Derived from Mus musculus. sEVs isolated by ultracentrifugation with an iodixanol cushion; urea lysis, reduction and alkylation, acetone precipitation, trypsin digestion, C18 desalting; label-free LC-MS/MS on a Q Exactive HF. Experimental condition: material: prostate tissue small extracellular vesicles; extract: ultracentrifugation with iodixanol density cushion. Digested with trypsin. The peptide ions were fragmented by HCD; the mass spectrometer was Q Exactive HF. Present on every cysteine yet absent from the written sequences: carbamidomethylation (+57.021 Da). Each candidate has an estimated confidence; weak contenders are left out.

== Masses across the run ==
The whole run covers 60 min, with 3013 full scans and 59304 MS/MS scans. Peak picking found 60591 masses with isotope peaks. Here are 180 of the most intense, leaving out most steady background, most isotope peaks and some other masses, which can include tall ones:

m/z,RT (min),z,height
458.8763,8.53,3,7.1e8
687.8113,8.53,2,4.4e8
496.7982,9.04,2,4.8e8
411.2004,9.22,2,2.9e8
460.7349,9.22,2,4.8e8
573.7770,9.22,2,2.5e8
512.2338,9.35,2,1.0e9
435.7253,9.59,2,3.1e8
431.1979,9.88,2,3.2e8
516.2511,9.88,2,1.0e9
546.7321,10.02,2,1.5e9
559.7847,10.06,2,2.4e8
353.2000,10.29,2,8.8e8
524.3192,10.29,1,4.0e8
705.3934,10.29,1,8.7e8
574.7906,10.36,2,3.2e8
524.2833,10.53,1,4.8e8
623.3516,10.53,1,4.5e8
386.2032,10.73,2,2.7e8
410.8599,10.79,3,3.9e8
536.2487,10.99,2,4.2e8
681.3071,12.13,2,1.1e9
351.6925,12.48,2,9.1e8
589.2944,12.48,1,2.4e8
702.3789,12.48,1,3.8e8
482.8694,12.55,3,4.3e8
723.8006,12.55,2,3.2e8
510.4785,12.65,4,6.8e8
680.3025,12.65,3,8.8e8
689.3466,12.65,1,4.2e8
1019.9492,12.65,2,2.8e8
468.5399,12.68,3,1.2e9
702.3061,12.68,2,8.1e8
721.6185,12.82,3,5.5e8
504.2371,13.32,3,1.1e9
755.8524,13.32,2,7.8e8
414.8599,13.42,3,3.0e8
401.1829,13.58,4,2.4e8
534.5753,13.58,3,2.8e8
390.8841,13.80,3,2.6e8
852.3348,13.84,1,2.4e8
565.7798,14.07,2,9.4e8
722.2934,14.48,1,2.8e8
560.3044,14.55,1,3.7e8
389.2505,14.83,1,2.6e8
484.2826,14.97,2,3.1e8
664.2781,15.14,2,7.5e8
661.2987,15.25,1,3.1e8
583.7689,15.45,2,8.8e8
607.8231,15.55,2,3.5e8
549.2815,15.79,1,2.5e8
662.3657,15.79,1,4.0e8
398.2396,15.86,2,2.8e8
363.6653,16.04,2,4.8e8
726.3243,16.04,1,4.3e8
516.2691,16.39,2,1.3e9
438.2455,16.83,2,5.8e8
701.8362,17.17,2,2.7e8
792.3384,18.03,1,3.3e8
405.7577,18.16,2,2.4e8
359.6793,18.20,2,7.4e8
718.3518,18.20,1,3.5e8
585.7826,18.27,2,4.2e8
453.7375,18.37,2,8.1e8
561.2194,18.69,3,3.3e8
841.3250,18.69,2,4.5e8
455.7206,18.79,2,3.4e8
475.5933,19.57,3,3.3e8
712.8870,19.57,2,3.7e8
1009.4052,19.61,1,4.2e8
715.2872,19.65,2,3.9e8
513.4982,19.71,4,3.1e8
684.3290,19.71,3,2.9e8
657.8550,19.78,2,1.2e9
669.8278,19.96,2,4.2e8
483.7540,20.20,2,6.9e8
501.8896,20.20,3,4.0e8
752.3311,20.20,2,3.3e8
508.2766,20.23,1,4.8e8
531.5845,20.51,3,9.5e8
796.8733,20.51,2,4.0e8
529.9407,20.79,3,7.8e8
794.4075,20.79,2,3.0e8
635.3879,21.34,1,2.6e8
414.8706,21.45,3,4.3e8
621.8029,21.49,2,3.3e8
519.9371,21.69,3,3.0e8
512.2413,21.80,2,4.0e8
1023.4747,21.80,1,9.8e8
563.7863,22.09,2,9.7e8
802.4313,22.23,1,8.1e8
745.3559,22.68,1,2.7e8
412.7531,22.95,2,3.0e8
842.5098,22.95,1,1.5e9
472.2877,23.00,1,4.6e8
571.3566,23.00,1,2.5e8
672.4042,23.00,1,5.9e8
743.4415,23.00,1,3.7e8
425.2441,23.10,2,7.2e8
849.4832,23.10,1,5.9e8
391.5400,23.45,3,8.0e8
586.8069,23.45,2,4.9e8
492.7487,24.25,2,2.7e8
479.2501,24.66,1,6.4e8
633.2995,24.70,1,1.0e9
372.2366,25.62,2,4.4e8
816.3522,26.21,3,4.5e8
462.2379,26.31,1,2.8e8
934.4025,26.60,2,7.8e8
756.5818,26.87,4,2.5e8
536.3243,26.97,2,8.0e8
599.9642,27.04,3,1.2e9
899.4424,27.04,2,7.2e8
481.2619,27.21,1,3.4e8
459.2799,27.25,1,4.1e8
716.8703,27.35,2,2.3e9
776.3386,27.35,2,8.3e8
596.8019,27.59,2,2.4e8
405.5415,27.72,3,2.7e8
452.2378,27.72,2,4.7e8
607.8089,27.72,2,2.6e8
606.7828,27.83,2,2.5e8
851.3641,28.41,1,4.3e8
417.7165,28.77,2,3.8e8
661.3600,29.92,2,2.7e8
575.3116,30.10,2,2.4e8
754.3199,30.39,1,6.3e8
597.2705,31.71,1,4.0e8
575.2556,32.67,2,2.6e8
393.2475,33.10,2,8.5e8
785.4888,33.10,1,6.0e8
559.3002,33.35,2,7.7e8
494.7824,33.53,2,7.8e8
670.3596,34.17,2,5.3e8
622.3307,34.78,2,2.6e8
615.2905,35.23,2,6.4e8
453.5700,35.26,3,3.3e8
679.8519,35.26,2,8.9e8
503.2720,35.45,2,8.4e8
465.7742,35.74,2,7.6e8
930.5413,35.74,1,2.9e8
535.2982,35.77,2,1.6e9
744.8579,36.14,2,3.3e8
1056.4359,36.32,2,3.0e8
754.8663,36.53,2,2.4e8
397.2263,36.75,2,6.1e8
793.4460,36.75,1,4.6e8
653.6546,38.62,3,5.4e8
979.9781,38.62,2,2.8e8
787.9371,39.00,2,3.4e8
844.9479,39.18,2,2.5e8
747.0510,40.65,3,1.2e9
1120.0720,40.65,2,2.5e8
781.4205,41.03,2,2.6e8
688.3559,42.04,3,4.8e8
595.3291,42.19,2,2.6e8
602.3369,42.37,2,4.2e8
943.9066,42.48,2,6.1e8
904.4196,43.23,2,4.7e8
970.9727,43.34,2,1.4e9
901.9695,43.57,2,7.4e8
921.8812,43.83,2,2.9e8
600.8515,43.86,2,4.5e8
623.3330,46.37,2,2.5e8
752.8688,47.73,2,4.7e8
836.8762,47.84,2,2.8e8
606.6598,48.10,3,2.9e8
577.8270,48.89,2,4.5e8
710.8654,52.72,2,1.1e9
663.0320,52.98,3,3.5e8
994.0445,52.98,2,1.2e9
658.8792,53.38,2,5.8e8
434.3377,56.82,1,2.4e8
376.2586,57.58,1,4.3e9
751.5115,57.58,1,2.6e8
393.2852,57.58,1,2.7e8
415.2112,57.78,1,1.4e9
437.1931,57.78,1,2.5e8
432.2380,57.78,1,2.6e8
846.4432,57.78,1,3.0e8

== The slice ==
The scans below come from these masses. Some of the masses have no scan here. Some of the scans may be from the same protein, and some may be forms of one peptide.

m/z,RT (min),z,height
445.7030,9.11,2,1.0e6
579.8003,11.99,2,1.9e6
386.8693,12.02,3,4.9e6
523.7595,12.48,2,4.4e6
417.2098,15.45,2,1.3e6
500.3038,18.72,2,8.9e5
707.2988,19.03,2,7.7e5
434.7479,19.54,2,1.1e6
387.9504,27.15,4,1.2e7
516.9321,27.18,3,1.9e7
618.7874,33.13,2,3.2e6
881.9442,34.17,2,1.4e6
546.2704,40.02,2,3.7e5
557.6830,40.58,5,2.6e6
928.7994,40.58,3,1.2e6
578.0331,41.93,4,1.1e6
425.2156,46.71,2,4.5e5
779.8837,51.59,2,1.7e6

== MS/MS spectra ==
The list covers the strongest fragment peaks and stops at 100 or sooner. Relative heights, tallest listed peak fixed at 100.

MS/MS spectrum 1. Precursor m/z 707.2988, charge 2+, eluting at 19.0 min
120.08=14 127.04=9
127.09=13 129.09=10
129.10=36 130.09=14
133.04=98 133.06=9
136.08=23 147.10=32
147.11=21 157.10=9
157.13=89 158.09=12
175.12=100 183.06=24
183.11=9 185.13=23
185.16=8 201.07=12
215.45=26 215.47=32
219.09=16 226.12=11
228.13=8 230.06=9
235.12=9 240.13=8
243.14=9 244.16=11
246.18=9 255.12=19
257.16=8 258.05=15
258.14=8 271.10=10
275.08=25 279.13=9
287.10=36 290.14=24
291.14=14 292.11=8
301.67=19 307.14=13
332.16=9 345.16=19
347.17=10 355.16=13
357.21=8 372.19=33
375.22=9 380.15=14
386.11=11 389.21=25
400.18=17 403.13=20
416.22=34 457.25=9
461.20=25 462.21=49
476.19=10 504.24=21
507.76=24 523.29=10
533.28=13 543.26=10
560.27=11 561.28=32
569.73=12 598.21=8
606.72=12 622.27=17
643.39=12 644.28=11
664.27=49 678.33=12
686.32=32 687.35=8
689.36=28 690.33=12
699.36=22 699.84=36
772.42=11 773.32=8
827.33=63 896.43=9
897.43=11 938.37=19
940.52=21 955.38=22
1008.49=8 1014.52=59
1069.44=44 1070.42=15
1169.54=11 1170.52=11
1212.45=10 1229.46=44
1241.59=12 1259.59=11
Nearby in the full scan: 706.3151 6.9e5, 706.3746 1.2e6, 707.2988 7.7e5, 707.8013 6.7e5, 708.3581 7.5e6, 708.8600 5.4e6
Interpretation: AICNQYCDVDR [0.99]
Source protein: Mucin-2 (Muc5b, E9Q5I3)
Fragment ions: 175.12 (y1 +R), 290.14 (y2 +D), 389.21 (y3 +V), 504.24 (y4 +D), 664.27 (y5 +C), 827.33 (y6 +Y), 955.38 (y7 +Q), 1069.44 (y8 +N), 1229.46 (y9 +C), 185.13 (b2 +AI), 345.16 (b3 +C), 158.09 (y1-NH3), 372.19 (y3-NH3), 938.37 (y7-NH3), 1212.45 (y9-NH3), 606.72 (y9-NH3 2+), 157.13 (a2), 133.04 (immonium C(cam)), 136.08 (immonium Y)

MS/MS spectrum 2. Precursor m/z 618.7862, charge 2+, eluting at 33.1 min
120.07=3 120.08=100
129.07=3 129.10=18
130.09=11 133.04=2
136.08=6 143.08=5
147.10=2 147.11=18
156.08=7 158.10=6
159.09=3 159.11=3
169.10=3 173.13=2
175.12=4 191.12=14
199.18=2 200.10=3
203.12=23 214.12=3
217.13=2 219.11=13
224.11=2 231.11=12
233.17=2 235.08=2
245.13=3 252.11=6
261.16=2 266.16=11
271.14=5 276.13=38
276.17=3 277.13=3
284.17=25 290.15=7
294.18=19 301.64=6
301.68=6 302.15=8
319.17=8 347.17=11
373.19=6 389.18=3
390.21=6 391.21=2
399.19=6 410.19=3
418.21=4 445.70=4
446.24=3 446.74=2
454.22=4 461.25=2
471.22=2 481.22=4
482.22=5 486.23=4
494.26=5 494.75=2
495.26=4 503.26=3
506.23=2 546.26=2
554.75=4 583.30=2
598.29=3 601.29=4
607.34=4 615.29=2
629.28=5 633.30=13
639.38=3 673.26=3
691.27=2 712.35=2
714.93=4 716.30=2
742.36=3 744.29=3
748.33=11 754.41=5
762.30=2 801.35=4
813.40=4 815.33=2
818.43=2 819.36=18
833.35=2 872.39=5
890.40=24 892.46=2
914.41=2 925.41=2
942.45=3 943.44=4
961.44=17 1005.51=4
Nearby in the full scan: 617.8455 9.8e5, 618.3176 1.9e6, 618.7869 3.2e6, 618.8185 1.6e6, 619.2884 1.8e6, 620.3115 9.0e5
Interpretation: GAFAAADSFDHK [0.99]
Source protein: Parvalbumin alpha (Pvalb, P32848)
Fragment ions: 147.11 (y1 +K), 284.17 (y2 +H), 546.26 (y4 +FD), 633.30 (y5 +S), 748.33 (y6 +D), 819.36 (y7 +A), 410.19 (y7 2+), 890.40 (y8 +A), 445.70 (y8 2+), 961.44 (y9 +A), 481.22 (y9 2+), 554.75 (y10 2+ +F), 129.07 (b2 +GA), 276.13 (b3 +F), 347.17 (b4 +A), 418.21 (b5 +A), 129.10 (y1-H2O), 130.09 (y1-NH3), 266.16 (y2-H2O), 615.29 (y5-H2O), 801.35 (y7-H2O), 872.39 (y8-H2O), 943.44 (y9-H2O), 319.17 (a4), 390.21 (a5), 143.08 (internal-AA), 191.12 (internal-AF-CO), 214.12 (internal-AAA), 219.11 (internal-AF), 290.15 (internal-AFA), 120.08 (immonium F)

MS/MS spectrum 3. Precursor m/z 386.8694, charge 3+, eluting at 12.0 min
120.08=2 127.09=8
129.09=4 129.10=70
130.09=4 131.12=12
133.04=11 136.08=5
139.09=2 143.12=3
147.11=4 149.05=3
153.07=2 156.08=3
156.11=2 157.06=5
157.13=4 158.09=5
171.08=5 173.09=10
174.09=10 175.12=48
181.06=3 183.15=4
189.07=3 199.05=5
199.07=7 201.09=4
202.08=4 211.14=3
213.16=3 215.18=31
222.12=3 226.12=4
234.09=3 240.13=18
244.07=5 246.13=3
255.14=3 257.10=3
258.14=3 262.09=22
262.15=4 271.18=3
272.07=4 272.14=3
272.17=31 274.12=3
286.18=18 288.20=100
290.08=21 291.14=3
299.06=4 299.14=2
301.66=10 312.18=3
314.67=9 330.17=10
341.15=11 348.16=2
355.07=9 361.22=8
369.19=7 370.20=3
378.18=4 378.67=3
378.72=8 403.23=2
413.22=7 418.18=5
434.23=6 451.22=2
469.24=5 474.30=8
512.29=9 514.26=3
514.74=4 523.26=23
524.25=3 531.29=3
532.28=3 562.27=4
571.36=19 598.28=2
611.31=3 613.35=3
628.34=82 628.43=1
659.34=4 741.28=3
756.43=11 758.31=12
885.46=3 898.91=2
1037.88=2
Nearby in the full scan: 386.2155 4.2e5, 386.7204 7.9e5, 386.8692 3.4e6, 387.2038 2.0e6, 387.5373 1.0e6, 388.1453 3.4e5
Interpretation: ICEKPQDIR [0.99]
Source protein: Mucin-2 (Muc5b, E9Q5I3)
Fragment ions: 175.12 (y1 +R), 288.20 (y2 +I), 403.23 (y3 +D), 531.29 (y4 +Q), 628.34 (y5 +P), 314.67 (y5 2+), 756.43 (y6 +K), 378.72 (y6 2+), 523.26 (y8 2+ +CE), 274.12 (b2 +IC), 158.09 (y1-NH3), 271.18 (y2-NH3), 514.26 (y4-NH3), 611.31 (y5-NH3), 370.20 (y6-NH3 2+), 434.23 (y7-H2O 2+), 514.74 (y8-NH3 2+), 246.13 (a2), 341.15 (internal-PQD), 418.18 (internal-CEK), 469.24 (internal-KPQD), 133.04 (immonium C(cam))

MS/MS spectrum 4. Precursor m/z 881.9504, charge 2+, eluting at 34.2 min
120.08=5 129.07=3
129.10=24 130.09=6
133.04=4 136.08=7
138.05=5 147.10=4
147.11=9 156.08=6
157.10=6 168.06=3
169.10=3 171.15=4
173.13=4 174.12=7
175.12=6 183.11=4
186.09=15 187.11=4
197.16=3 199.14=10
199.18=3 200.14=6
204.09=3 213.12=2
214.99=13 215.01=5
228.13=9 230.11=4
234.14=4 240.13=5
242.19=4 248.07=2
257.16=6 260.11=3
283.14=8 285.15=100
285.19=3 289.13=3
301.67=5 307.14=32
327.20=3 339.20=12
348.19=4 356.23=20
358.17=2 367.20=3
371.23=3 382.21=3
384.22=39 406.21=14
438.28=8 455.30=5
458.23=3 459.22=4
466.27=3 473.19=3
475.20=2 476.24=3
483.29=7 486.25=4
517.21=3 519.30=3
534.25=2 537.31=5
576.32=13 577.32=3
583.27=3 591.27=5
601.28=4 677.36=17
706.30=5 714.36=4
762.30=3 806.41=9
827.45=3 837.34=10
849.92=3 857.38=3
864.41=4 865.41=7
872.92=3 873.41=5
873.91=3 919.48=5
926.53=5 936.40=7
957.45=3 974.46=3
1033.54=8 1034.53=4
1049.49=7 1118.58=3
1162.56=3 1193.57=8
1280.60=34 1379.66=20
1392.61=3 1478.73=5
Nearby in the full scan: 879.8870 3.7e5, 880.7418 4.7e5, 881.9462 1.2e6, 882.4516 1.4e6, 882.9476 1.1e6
Interpretation: VGQVVSCNLETGLVCK [0.90]
Source protein: Mucin-2 (Muc5b, E9Q5I3)
Fragment ions: 147.11 (y1 +K), 307.14 (y2 +C), 406.21 (y3 +V), 519.30 (y4 +L), 576.32 (y5 +G), 677.36 (y6 +T), 806.41 (y7 +E), 919.48 (y8 +L), 1033.54 (y9 +N), 1193.57 (y10 +C), 1280.60 (y11 +S), 1379.66 (y12 +V), 1478.73 (y13 +V), 157.10 (b2 +VG), 285.15 (b3 +Q), 384.22 (b4 +V), 483.29 (b5 +V), 130.09 (y1-NH3), 289.13 (y2-H2O), 367.20 (b4-NH3), 466.27 (b5-NH3), 129.10 (a2), 257.16 (a3), 356.23 (a4), 455.30 (a5), 169.10 (internal-VS-H2O), 171.15 (internal-VV-CO), 186.09 (internal-GQ), 187.11 (internal-VS), 199.14 (internal-VV), 200.14 (internal-QV-CO), 228.13 (internal-QV), 248.07 (internal-SC), 260.11 (internal-VC), 327.20 (internal-QVV), 371.23 (internal-TGLV), 475.20 (internal-SCNL), 517.21 (internal-CNLE), 133.04 (immonium C(cam))

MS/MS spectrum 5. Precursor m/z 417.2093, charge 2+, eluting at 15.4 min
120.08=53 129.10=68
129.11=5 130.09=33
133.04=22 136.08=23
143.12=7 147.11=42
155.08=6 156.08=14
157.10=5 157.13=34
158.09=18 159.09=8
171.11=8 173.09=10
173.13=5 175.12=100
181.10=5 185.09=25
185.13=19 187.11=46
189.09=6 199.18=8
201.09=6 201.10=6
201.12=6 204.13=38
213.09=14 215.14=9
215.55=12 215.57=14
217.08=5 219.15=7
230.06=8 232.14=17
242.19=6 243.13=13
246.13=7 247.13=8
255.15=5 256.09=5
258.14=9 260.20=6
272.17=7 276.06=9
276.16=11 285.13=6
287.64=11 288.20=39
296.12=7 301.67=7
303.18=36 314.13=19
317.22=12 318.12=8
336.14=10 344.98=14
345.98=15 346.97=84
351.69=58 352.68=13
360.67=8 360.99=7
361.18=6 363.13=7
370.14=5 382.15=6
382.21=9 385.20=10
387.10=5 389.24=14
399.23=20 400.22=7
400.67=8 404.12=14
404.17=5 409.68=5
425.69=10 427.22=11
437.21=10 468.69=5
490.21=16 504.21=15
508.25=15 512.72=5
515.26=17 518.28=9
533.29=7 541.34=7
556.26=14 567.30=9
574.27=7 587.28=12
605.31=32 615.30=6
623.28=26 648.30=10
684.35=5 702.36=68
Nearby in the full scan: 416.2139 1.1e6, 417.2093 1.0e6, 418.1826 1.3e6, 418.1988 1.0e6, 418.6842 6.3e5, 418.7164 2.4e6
Interpretation: MPSELEK [0.99]
Source protein: Protein S100-A8 (S100a8, P27005)
Fragment ions: 147.11 (y1 +K), 276.16 (y2 +E), 389.24 (y3 +L), 518.28 (y4 +E), 605.31 (y5 +S), 702.36 (y6 +P), 351.69 (y6 2+), 129.10 (y1-H2O), 130.09 (y1-NH3), 258.14 (y2-H2O), 684.35 (y6-H2O), 201.10 (a2)

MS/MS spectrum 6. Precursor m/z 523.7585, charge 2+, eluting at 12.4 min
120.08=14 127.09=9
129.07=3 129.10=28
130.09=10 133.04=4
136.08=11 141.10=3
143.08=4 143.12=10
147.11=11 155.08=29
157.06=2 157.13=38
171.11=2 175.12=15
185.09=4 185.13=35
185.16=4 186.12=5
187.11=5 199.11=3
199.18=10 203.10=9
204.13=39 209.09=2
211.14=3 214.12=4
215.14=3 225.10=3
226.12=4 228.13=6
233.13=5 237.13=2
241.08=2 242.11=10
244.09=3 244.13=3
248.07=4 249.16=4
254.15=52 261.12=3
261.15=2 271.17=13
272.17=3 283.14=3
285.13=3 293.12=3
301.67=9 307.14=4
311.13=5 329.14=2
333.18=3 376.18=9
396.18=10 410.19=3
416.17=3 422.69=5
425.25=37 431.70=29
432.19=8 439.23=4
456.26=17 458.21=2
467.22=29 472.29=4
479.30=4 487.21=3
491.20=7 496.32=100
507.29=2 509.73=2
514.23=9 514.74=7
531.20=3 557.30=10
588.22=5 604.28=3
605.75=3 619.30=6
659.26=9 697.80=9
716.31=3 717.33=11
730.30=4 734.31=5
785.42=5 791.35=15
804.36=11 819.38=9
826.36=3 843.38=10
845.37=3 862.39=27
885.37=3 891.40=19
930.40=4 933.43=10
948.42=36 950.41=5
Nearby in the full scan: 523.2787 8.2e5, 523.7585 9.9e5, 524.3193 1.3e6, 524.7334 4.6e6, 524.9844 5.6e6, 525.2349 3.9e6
Interpretation: LAAGDKDGDGK [0.99]
Source protein: Parvalbumin alpha (Pvalb, P32848)
Fragment ions: 147.11 (y1 +K), 204.13 (y2 +G), 376.18 (y4 +GD), 491.20 (y5 +D), 619.30 (y6 +K), 791.35 (y8 +GD), 396.18 (y8 2+), 862.39 (y9 +A), 431.70 (y9 2+), 933.43 (y10 +A), 467.22 (y10 2+), 185.13 (b2 +LA), 843.38 (b9), 129.10 (y1-H2O), 130.09 (y1-NH3), 186.12 (y2-H2O), 187.11 (y2-NH3), 716.31 (y7-H2O), 422.69 (y9-H2O 2+), 458.21 (y10-H2O 2+), 826.36 (b9-NH3), 157.13 (a2), 244.09 (internal-AGD), 416.17 (internal-GDKD)

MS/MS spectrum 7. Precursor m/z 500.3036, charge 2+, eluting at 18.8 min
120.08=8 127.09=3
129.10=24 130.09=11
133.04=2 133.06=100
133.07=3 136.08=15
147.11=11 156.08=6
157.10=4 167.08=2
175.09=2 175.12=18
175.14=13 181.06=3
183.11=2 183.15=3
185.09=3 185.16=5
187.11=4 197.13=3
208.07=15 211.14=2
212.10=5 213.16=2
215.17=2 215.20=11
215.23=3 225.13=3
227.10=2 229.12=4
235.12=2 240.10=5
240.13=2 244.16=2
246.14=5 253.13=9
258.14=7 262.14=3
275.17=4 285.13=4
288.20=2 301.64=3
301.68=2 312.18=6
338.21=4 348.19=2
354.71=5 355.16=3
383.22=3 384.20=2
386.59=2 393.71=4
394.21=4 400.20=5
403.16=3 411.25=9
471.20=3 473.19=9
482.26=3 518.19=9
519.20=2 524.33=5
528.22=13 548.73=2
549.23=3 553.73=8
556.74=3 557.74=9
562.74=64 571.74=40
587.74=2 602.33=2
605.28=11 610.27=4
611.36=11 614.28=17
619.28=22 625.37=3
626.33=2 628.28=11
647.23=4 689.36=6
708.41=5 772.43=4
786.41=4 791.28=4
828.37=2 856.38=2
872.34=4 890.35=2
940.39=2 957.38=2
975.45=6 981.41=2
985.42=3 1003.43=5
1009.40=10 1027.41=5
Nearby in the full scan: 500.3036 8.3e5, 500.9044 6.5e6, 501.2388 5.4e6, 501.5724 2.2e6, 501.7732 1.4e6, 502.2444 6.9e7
Interpretation: KVFHILDK [0.90]
Source protein: Parvalbumin alpha (Pvalb, P32848)
Fragment ions: 147.11 (y1 +K), 262.14 (y2 +D), 772.43 (y6), 625.37 (b5), 129.10 (y1-H2O), 130.09 (y1-NH3), 211.14 (b2-NH3), 120.08 (immonium F)

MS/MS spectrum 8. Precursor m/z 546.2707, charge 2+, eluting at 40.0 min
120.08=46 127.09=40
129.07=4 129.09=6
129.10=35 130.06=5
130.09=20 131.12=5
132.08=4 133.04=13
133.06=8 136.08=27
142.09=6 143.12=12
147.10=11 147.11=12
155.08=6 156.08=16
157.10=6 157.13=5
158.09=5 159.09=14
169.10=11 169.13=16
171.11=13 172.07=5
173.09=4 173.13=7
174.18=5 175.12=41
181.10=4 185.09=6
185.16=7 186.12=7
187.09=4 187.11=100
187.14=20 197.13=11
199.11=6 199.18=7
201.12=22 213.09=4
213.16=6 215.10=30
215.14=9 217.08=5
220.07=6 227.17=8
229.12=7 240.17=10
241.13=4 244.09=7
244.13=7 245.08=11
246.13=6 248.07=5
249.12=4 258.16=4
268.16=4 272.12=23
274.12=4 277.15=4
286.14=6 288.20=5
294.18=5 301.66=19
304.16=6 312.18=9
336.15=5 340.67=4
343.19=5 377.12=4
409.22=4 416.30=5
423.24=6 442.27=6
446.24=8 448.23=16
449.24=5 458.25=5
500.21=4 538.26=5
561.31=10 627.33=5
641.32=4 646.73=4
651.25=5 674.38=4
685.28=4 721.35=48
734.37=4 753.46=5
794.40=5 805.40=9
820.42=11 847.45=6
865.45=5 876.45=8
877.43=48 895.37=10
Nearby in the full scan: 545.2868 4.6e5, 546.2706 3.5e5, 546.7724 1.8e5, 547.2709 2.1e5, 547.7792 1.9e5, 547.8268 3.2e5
Interpretation: DVGVCLSWR [0.98]
Source protein: Mucin-2 (Muc5b, E9Q5I3)
Fragment ions: 175.12 (y1 +R), 448.23 (y3 +SW), 561.31 (y4 +L), 721.35 (y5 +C), 820.42 (y6 +V), 877.43 (y7 +G), 215.10 (b2 +DV), 272.12 (b3 +G), 158.09 (y1-NH3), 187.11 (a2), 244.13 (a3), 133.04 (immonium C(cam)), 159.09 (immonium W)

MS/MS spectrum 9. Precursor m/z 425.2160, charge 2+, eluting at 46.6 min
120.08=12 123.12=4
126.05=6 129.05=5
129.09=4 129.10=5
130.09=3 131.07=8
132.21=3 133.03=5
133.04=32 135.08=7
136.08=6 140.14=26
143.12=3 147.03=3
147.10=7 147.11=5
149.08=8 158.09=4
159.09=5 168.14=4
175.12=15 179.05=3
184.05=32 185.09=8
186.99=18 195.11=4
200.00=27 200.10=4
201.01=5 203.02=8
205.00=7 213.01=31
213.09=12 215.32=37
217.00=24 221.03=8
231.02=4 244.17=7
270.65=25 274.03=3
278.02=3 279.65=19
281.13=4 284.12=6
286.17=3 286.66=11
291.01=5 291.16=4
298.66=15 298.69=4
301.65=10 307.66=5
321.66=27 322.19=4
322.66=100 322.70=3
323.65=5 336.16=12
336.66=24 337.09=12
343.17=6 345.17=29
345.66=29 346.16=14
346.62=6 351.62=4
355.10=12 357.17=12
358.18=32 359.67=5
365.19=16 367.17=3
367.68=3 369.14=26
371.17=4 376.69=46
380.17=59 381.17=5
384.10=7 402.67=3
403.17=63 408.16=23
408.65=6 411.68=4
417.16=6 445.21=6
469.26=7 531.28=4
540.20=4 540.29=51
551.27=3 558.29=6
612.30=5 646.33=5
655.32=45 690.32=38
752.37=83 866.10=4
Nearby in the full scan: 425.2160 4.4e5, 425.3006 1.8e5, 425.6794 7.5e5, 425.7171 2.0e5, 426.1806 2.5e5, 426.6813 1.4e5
Interpretation: PPDAFFR [0.99]
Source protein: Mucin-2 (Muc5b, E9Q5I3)
Fragment ions: 175.12 (y1 +R), 322.19 (y2 +F), 469.26 (y3 +F), 540.29 (y4 +A), 270.65 (y4 2+), 655.32 (y5 +D), 752.37 (y6 +P), 376.69 (y6 2+), 195.11 (b2 +PP), 381.17 (b4 +DA), 158.09 (y1-NH3), 367.68 (y6-H2O 2+), 284.12 (internal-PDA), 120.08 (immonium F)

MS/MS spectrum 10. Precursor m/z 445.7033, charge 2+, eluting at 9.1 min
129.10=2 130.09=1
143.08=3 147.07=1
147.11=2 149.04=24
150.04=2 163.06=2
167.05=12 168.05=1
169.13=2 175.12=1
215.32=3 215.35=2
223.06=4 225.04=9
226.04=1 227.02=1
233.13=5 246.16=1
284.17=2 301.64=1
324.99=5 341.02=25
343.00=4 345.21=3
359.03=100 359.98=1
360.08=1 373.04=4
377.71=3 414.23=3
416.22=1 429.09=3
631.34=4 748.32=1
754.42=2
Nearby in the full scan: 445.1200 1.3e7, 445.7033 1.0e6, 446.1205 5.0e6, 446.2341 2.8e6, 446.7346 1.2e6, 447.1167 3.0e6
Interpretation: AADSFDHK [0.40]
Source protein: Parvalbumin alpha (Pvalb, P32848), if the peptide is right
Fragment ions: 147.11 (y1 +K), 284.17 (y2 +H), 748.32 (y6), 143.08 (b2 +AA), 129.10 (y1-H2O), 130.09 (y1-NH3)

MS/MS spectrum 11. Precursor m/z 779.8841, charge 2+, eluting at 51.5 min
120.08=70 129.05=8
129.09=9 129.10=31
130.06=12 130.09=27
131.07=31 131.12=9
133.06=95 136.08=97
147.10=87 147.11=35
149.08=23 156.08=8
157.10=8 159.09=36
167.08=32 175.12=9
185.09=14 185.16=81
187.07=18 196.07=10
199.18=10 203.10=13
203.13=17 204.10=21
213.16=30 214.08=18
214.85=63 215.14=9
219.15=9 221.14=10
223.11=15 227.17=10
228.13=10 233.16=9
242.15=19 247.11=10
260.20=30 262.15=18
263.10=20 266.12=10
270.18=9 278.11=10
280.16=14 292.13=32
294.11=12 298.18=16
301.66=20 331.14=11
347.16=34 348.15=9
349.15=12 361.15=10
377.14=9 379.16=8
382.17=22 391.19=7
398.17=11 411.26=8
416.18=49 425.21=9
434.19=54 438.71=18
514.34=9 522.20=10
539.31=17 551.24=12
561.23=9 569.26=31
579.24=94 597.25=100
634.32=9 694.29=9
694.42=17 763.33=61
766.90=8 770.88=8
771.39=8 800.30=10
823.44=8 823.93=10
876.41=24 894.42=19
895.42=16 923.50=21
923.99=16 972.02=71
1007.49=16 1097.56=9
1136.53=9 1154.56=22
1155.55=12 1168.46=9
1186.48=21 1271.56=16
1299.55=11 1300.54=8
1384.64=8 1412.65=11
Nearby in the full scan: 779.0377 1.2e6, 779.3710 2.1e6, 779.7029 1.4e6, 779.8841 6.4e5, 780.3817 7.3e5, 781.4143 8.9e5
Interpretation: SGFIEEDELGSILK, carrying a sodium ion in place of a proton (+21.982 Da) at an undetermined site [0.40]
Source protein: Parvalbumin alpha (Pvalb, P32848), if the peptide is right
Fragment ions: 147.11 (y1 +K), 260.20 (y2 +L), 1154.56 (y10), 634.32 (y11 2+ +I), 292.13 (b3 +SGF), 800.30 (b7), 1186.48 (b11), 1299.55 (b12 +I), 1412.65 (b13 +L), 129.10 (y1-H2O), 130.09 (y1-NH3), 1136.53 (y10-H2O), 1168.46 (b11-H2O), 770.88 (prec-H2O 2+), 120.08 (immonium F)

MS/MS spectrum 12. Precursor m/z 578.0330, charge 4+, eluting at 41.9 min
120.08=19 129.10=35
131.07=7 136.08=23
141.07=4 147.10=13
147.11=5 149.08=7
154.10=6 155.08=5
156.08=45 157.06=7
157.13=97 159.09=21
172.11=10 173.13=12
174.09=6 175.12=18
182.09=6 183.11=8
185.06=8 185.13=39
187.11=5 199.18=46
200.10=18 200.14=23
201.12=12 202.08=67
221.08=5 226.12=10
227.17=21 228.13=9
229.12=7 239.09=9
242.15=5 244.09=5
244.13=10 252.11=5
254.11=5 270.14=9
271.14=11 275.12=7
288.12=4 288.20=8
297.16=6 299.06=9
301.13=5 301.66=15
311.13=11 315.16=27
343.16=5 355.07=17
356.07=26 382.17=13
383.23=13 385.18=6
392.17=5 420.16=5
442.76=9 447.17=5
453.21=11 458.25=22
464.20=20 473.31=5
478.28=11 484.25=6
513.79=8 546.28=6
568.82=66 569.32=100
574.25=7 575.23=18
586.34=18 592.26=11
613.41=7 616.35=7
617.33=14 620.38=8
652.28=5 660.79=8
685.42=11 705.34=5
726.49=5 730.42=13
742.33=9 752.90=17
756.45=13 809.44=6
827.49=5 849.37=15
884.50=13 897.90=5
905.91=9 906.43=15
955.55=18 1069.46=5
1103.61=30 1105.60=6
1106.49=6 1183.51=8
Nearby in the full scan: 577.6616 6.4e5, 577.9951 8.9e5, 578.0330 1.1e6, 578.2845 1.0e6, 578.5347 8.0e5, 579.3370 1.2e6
Interpretation: ALSNLIDVYHNYSNIQGNHH [0.99]
Source protein: Protein S100-A8 (S100a8, P27005)
Fragment ions: 156.08 (y1 +H), 464.20 (y4 +GNH), 592.26 (y5 +Q), 705.34 (y6 +I), 906.43 (y8 +SN), 1069.46 (y9 +Y), 1183.51 (y10 +N), 660.79 (y11 2+ +H), 742.33 (y12 2+ +Y), 849.37 (y14 2+ +DV), 905.91 (y15 2+ +I), 185.13 (b2 +AL), 275.12 (y2-H2O), 447.17 (y4-NH3), 575.23 (y5-NH3), 288.12 (y5-NH3 2+), 652.28 (y11-NH3 2+), 809.44 (b8-NH3), 157.13 (a2), 297.16 (internal-LSN-H2O), 315.16 (internal-LSN), 136.08 (immonium Y)

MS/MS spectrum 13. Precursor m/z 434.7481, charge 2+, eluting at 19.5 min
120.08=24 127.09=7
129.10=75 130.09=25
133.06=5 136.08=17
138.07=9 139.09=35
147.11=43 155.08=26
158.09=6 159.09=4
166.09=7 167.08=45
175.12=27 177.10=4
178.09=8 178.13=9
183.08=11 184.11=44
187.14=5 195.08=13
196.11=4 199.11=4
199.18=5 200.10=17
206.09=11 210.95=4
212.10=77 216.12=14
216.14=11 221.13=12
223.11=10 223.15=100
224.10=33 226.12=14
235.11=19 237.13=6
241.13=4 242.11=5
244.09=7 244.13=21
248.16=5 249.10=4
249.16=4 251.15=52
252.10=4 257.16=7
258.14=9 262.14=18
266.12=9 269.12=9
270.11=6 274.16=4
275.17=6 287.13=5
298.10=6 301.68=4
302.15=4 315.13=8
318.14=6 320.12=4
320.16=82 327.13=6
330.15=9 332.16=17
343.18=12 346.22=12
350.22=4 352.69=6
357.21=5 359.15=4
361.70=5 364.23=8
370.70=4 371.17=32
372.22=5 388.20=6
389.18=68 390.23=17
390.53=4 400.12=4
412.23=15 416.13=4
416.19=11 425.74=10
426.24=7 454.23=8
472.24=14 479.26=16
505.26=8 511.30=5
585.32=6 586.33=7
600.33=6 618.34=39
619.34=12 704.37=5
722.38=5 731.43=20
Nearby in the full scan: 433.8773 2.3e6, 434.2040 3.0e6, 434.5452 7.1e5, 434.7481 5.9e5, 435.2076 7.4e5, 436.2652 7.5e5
Interpretation: HILDKDK [0.99]
Source protein: Parvalbumin alpha (Pvalb, P32848)
Fragment ions: 147.11 (y1 +K), 262.14 (y2 +D), 390.23 (y3 +K), 505.26 (y4 +D), 618.34 (y5 +L), 731.43 (y6 +I), 251.15 (b2 +HI), 364.23 (b3 +L), 479.26 (b4 +D), 722.38 (b6 +KD), 361.70 (b6 2+), 129.10 (y1-H2O), 130.09 (y1-NH3), 244.13 (y2-H2O), 372.22 (y3-H2O), 600.33 (y5-H2O), 357.21 (y6-H2O 2+), 346.22 (b3-H2O), 704.37 (b6-H2O), 352.69 (b6-H2O 2+), 223.15 (a2), 425.74 (prec-H2O 2+), 426.24 (prec-NH3 2+), 359.15 (internal-DKD), 472.24 (internal-LDKD)

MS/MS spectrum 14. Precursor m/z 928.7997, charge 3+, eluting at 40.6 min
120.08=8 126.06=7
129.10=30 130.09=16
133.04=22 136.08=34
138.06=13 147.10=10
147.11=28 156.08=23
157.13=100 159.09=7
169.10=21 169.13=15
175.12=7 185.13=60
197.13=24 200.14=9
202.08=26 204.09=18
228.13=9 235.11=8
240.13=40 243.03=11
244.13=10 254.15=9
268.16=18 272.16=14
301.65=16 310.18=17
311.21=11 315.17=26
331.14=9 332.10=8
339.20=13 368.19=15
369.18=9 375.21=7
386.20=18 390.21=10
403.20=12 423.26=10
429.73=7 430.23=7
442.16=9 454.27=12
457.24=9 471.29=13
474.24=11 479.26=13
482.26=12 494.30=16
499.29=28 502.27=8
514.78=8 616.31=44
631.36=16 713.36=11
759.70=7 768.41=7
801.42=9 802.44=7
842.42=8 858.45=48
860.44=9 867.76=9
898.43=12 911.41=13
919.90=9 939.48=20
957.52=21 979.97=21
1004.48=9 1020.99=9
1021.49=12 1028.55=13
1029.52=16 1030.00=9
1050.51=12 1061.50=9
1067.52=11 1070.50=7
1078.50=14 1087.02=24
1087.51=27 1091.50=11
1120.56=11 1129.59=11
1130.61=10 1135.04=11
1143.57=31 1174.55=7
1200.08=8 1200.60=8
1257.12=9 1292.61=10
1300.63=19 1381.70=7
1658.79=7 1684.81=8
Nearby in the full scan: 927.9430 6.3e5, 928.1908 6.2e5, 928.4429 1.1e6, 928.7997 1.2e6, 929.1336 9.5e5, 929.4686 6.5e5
Against scan 12, the neutral mass is about 475.27 Da heavier. Recurring here: that scan's b2. Moved by the same mass: that scan's y1 to 631.36 (y5 here), y4 to 939.48 (y8 here), y5 to 1067.52 (y9 here), y8 to 1381.70 (y12 here), y10 to 1658.79 (y14 here).
Interpretation: ALSNLIDVYHNYSNIQGNHHALYK [0.99]
Source protein: Protein S100-A8 (S100a8, P27005)
Fragment ions: 147.11 (y1 +K), 310.18 (y2 +Y), 423.26 (y3 +L), 494.30 (y4 +A), 631.36 (y5 +H), 768.41 (y6 +H), 939.48 (y8 +GN), 1067.52 (y9 +Q), 1381.70 (y12 +SNI), 1658.79 (y14 +NY), 898.43 (y15 2+ +H), 979.97 (y16 2+ +Y), 1087.02 (y18 2+ +DV), 1143.57 (y19 2+ +I), 1200.08 (y20 2+ +L), 1257.12 (y21 2+ +N), 1300.63 (y22 2+ +S), 185.13 (b2 +AL), 272.16 (b3 +S), 386.20 (b4 +N), 499.29 (b5 +L), 129.10 (y1-H2O), 130.09 (y1-NH3), 1050.51 (y9-NH3), 1020.99 (y17-NH3 2+), 1078.50 (y18-NH3 2+), 1135.04 (y19-NH3 2+), 254.15 (b3-H2O), 368.19 (b4-H2O), 369.18 (b4-NH3), 482.26 (b5-NH3), 157.13 (a2), 471.29 (a5), 200.14 (internal-NL-CO), 202.08 (internal-SN), 228.13 (internal-NL), 315.17 (internal-LSN), 136.08 (immonium Y), 1021.49 (y17-NH3 2+ M+1)

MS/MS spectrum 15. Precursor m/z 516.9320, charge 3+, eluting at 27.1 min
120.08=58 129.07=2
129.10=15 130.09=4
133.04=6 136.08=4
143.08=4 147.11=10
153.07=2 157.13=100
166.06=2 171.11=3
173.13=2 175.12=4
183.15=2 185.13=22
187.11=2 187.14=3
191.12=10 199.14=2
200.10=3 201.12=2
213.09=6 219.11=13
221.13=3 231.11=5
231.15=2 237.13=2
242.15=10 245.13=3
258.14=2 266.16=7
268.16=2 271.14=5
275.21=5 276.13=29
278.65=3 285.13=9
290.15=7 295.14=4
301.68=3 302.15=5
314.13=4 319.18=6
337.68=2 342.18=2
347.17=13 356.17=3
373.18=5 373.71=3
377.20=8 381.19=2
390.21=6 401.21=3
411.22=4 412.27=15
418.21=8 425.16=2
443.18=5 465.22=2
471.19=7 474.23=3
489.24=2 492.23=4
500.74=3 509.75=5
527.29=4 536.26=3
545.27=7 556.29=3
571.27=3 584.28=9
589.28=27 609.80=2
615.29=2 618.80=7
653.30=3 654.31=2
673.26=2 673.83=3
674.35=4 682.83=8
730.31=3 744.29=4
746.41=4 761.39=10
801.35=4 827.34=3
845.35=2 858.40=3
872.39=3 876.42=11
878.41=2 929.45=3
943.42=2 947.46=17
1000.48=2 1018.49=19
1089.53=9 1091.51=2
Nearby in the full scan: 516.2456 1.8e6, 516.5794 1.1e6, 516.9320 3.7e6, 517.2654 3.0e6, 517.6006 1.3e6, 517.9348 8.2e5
Interpretation: AIGAFAAADSFDHKK [0.99]
Source protein: Parvalbumin alpha (Pvalb, P32848)
Fragment ions: 147.11 (y1 +K), 275.21 (y2 +K), 412.27 (y3 +H), 527.29 (y4 +D), 337.68 (y5 2+ +F), 761.39 (y6 +S), 876.42 (y7 +D), 947.46 (y8 +A), 474.23 (y8 2+), 1018.49 (y9 +A), 509.75 (y9 2+), 1089.53 (y10 +A), 545.27 (y10 2+), 618.80 (y11 2+ +F), 682.83 (y13 2+ +GA), 185.13 (b2 +AI), 242.15 (b3 +G), 129.10 (y1-H2O), 130.09 (y1-NH3), 858.40 (y7-H2O), 929.45 (y8-H2O), 465.22 (y8-H2O 2+), 1000.48 (y9-H2O), 500.74 (y9-H2O 2+), 536.26 (y10-H2O 2+), 609.80 (y11-H2O 2+), 673.83 (y13-H2O 2+), 157.13 (a2), 129.07 (internal-GA), 143.08 (internal-AA), 171.11 (internal-IG), 191.12 (internal-AF-CO), 219.11 (internal-AF), 266.16 (internal-HK), 276.13 (internal-GAF), 290.15 (internal-AFA), 347.17 (internal-GAFA), 120.08 (immonium F)

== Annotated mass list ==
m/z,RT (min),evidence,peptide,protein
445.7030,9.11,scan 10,AADSFDHK (only a guess),"Pvalb, if the peptide is right"
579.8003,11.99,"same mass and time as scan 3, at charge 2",ICEKPQDIR,Muc5b
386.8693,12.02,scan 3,ICEKPQDIR,Muc5b
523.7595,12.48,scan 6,LAAGDKDGDGK,Pvalb
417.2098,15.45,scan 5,MPSELEK,S100a8
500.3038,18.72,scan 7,KVFHILDK,Pvalb
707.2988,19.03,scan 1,AICNQYCDVDR,Muc5b
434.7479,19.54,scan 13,HILDKDK,Pvalb
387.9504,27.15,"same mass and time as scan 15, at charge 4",AIGAFAAADSFDHKK,Pvalb
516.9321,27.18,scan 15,AIGAFAAADSFDHKK,Pvalb
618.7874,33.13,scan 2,GAFAAADSFDHK,Pvalb
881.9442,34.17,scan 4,VGQVVSCNLETGLVCK,Muc5b
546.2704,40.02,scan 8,DVGVCLSWR,Muc5b
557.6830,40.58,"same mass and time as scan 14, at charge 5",ALSNLIDVYHNYSNIQGNHHALYK,S100a8
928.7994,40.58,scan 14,ALSNLIDVYHNYSNIQGNHHALYK,S100a8
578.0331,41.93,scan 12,ALSNLIDVYHNYSNIQGNHH,S100a8
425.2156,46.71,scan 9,PPDAFFR,Muc5b
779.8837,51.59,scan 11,"SGFIEEDELGSILK plus a sodium ion in place of a proton (+21.982 Da), site not determined (only a guess)","Pvalb, if the peptide is right"

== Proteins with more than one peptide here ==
- Scans 1, 3, 4, 8 and 9: 5 peptides of Mucin-2 (Muc5b, E9Q5I3). These scans cover residues 1144-1152, 1606-1614, 3678-3693, 4019-4029 and 4353-4359 of its 4800 residues.
- Scans 2, 6, 7, 13 and 15: 5 peptides of Parvalbumin alpha (Pvalb, P32848). These scans cover residues 15-29, 46-55 and 87-97 of its 110 residues. Scans 10 and 11 may belong here too.
- Scans 5, 12 and 14: 3 peptides of Protein S100-A8 (S100a8, P27005). These scans cover residues 1-31 of its 89 residues.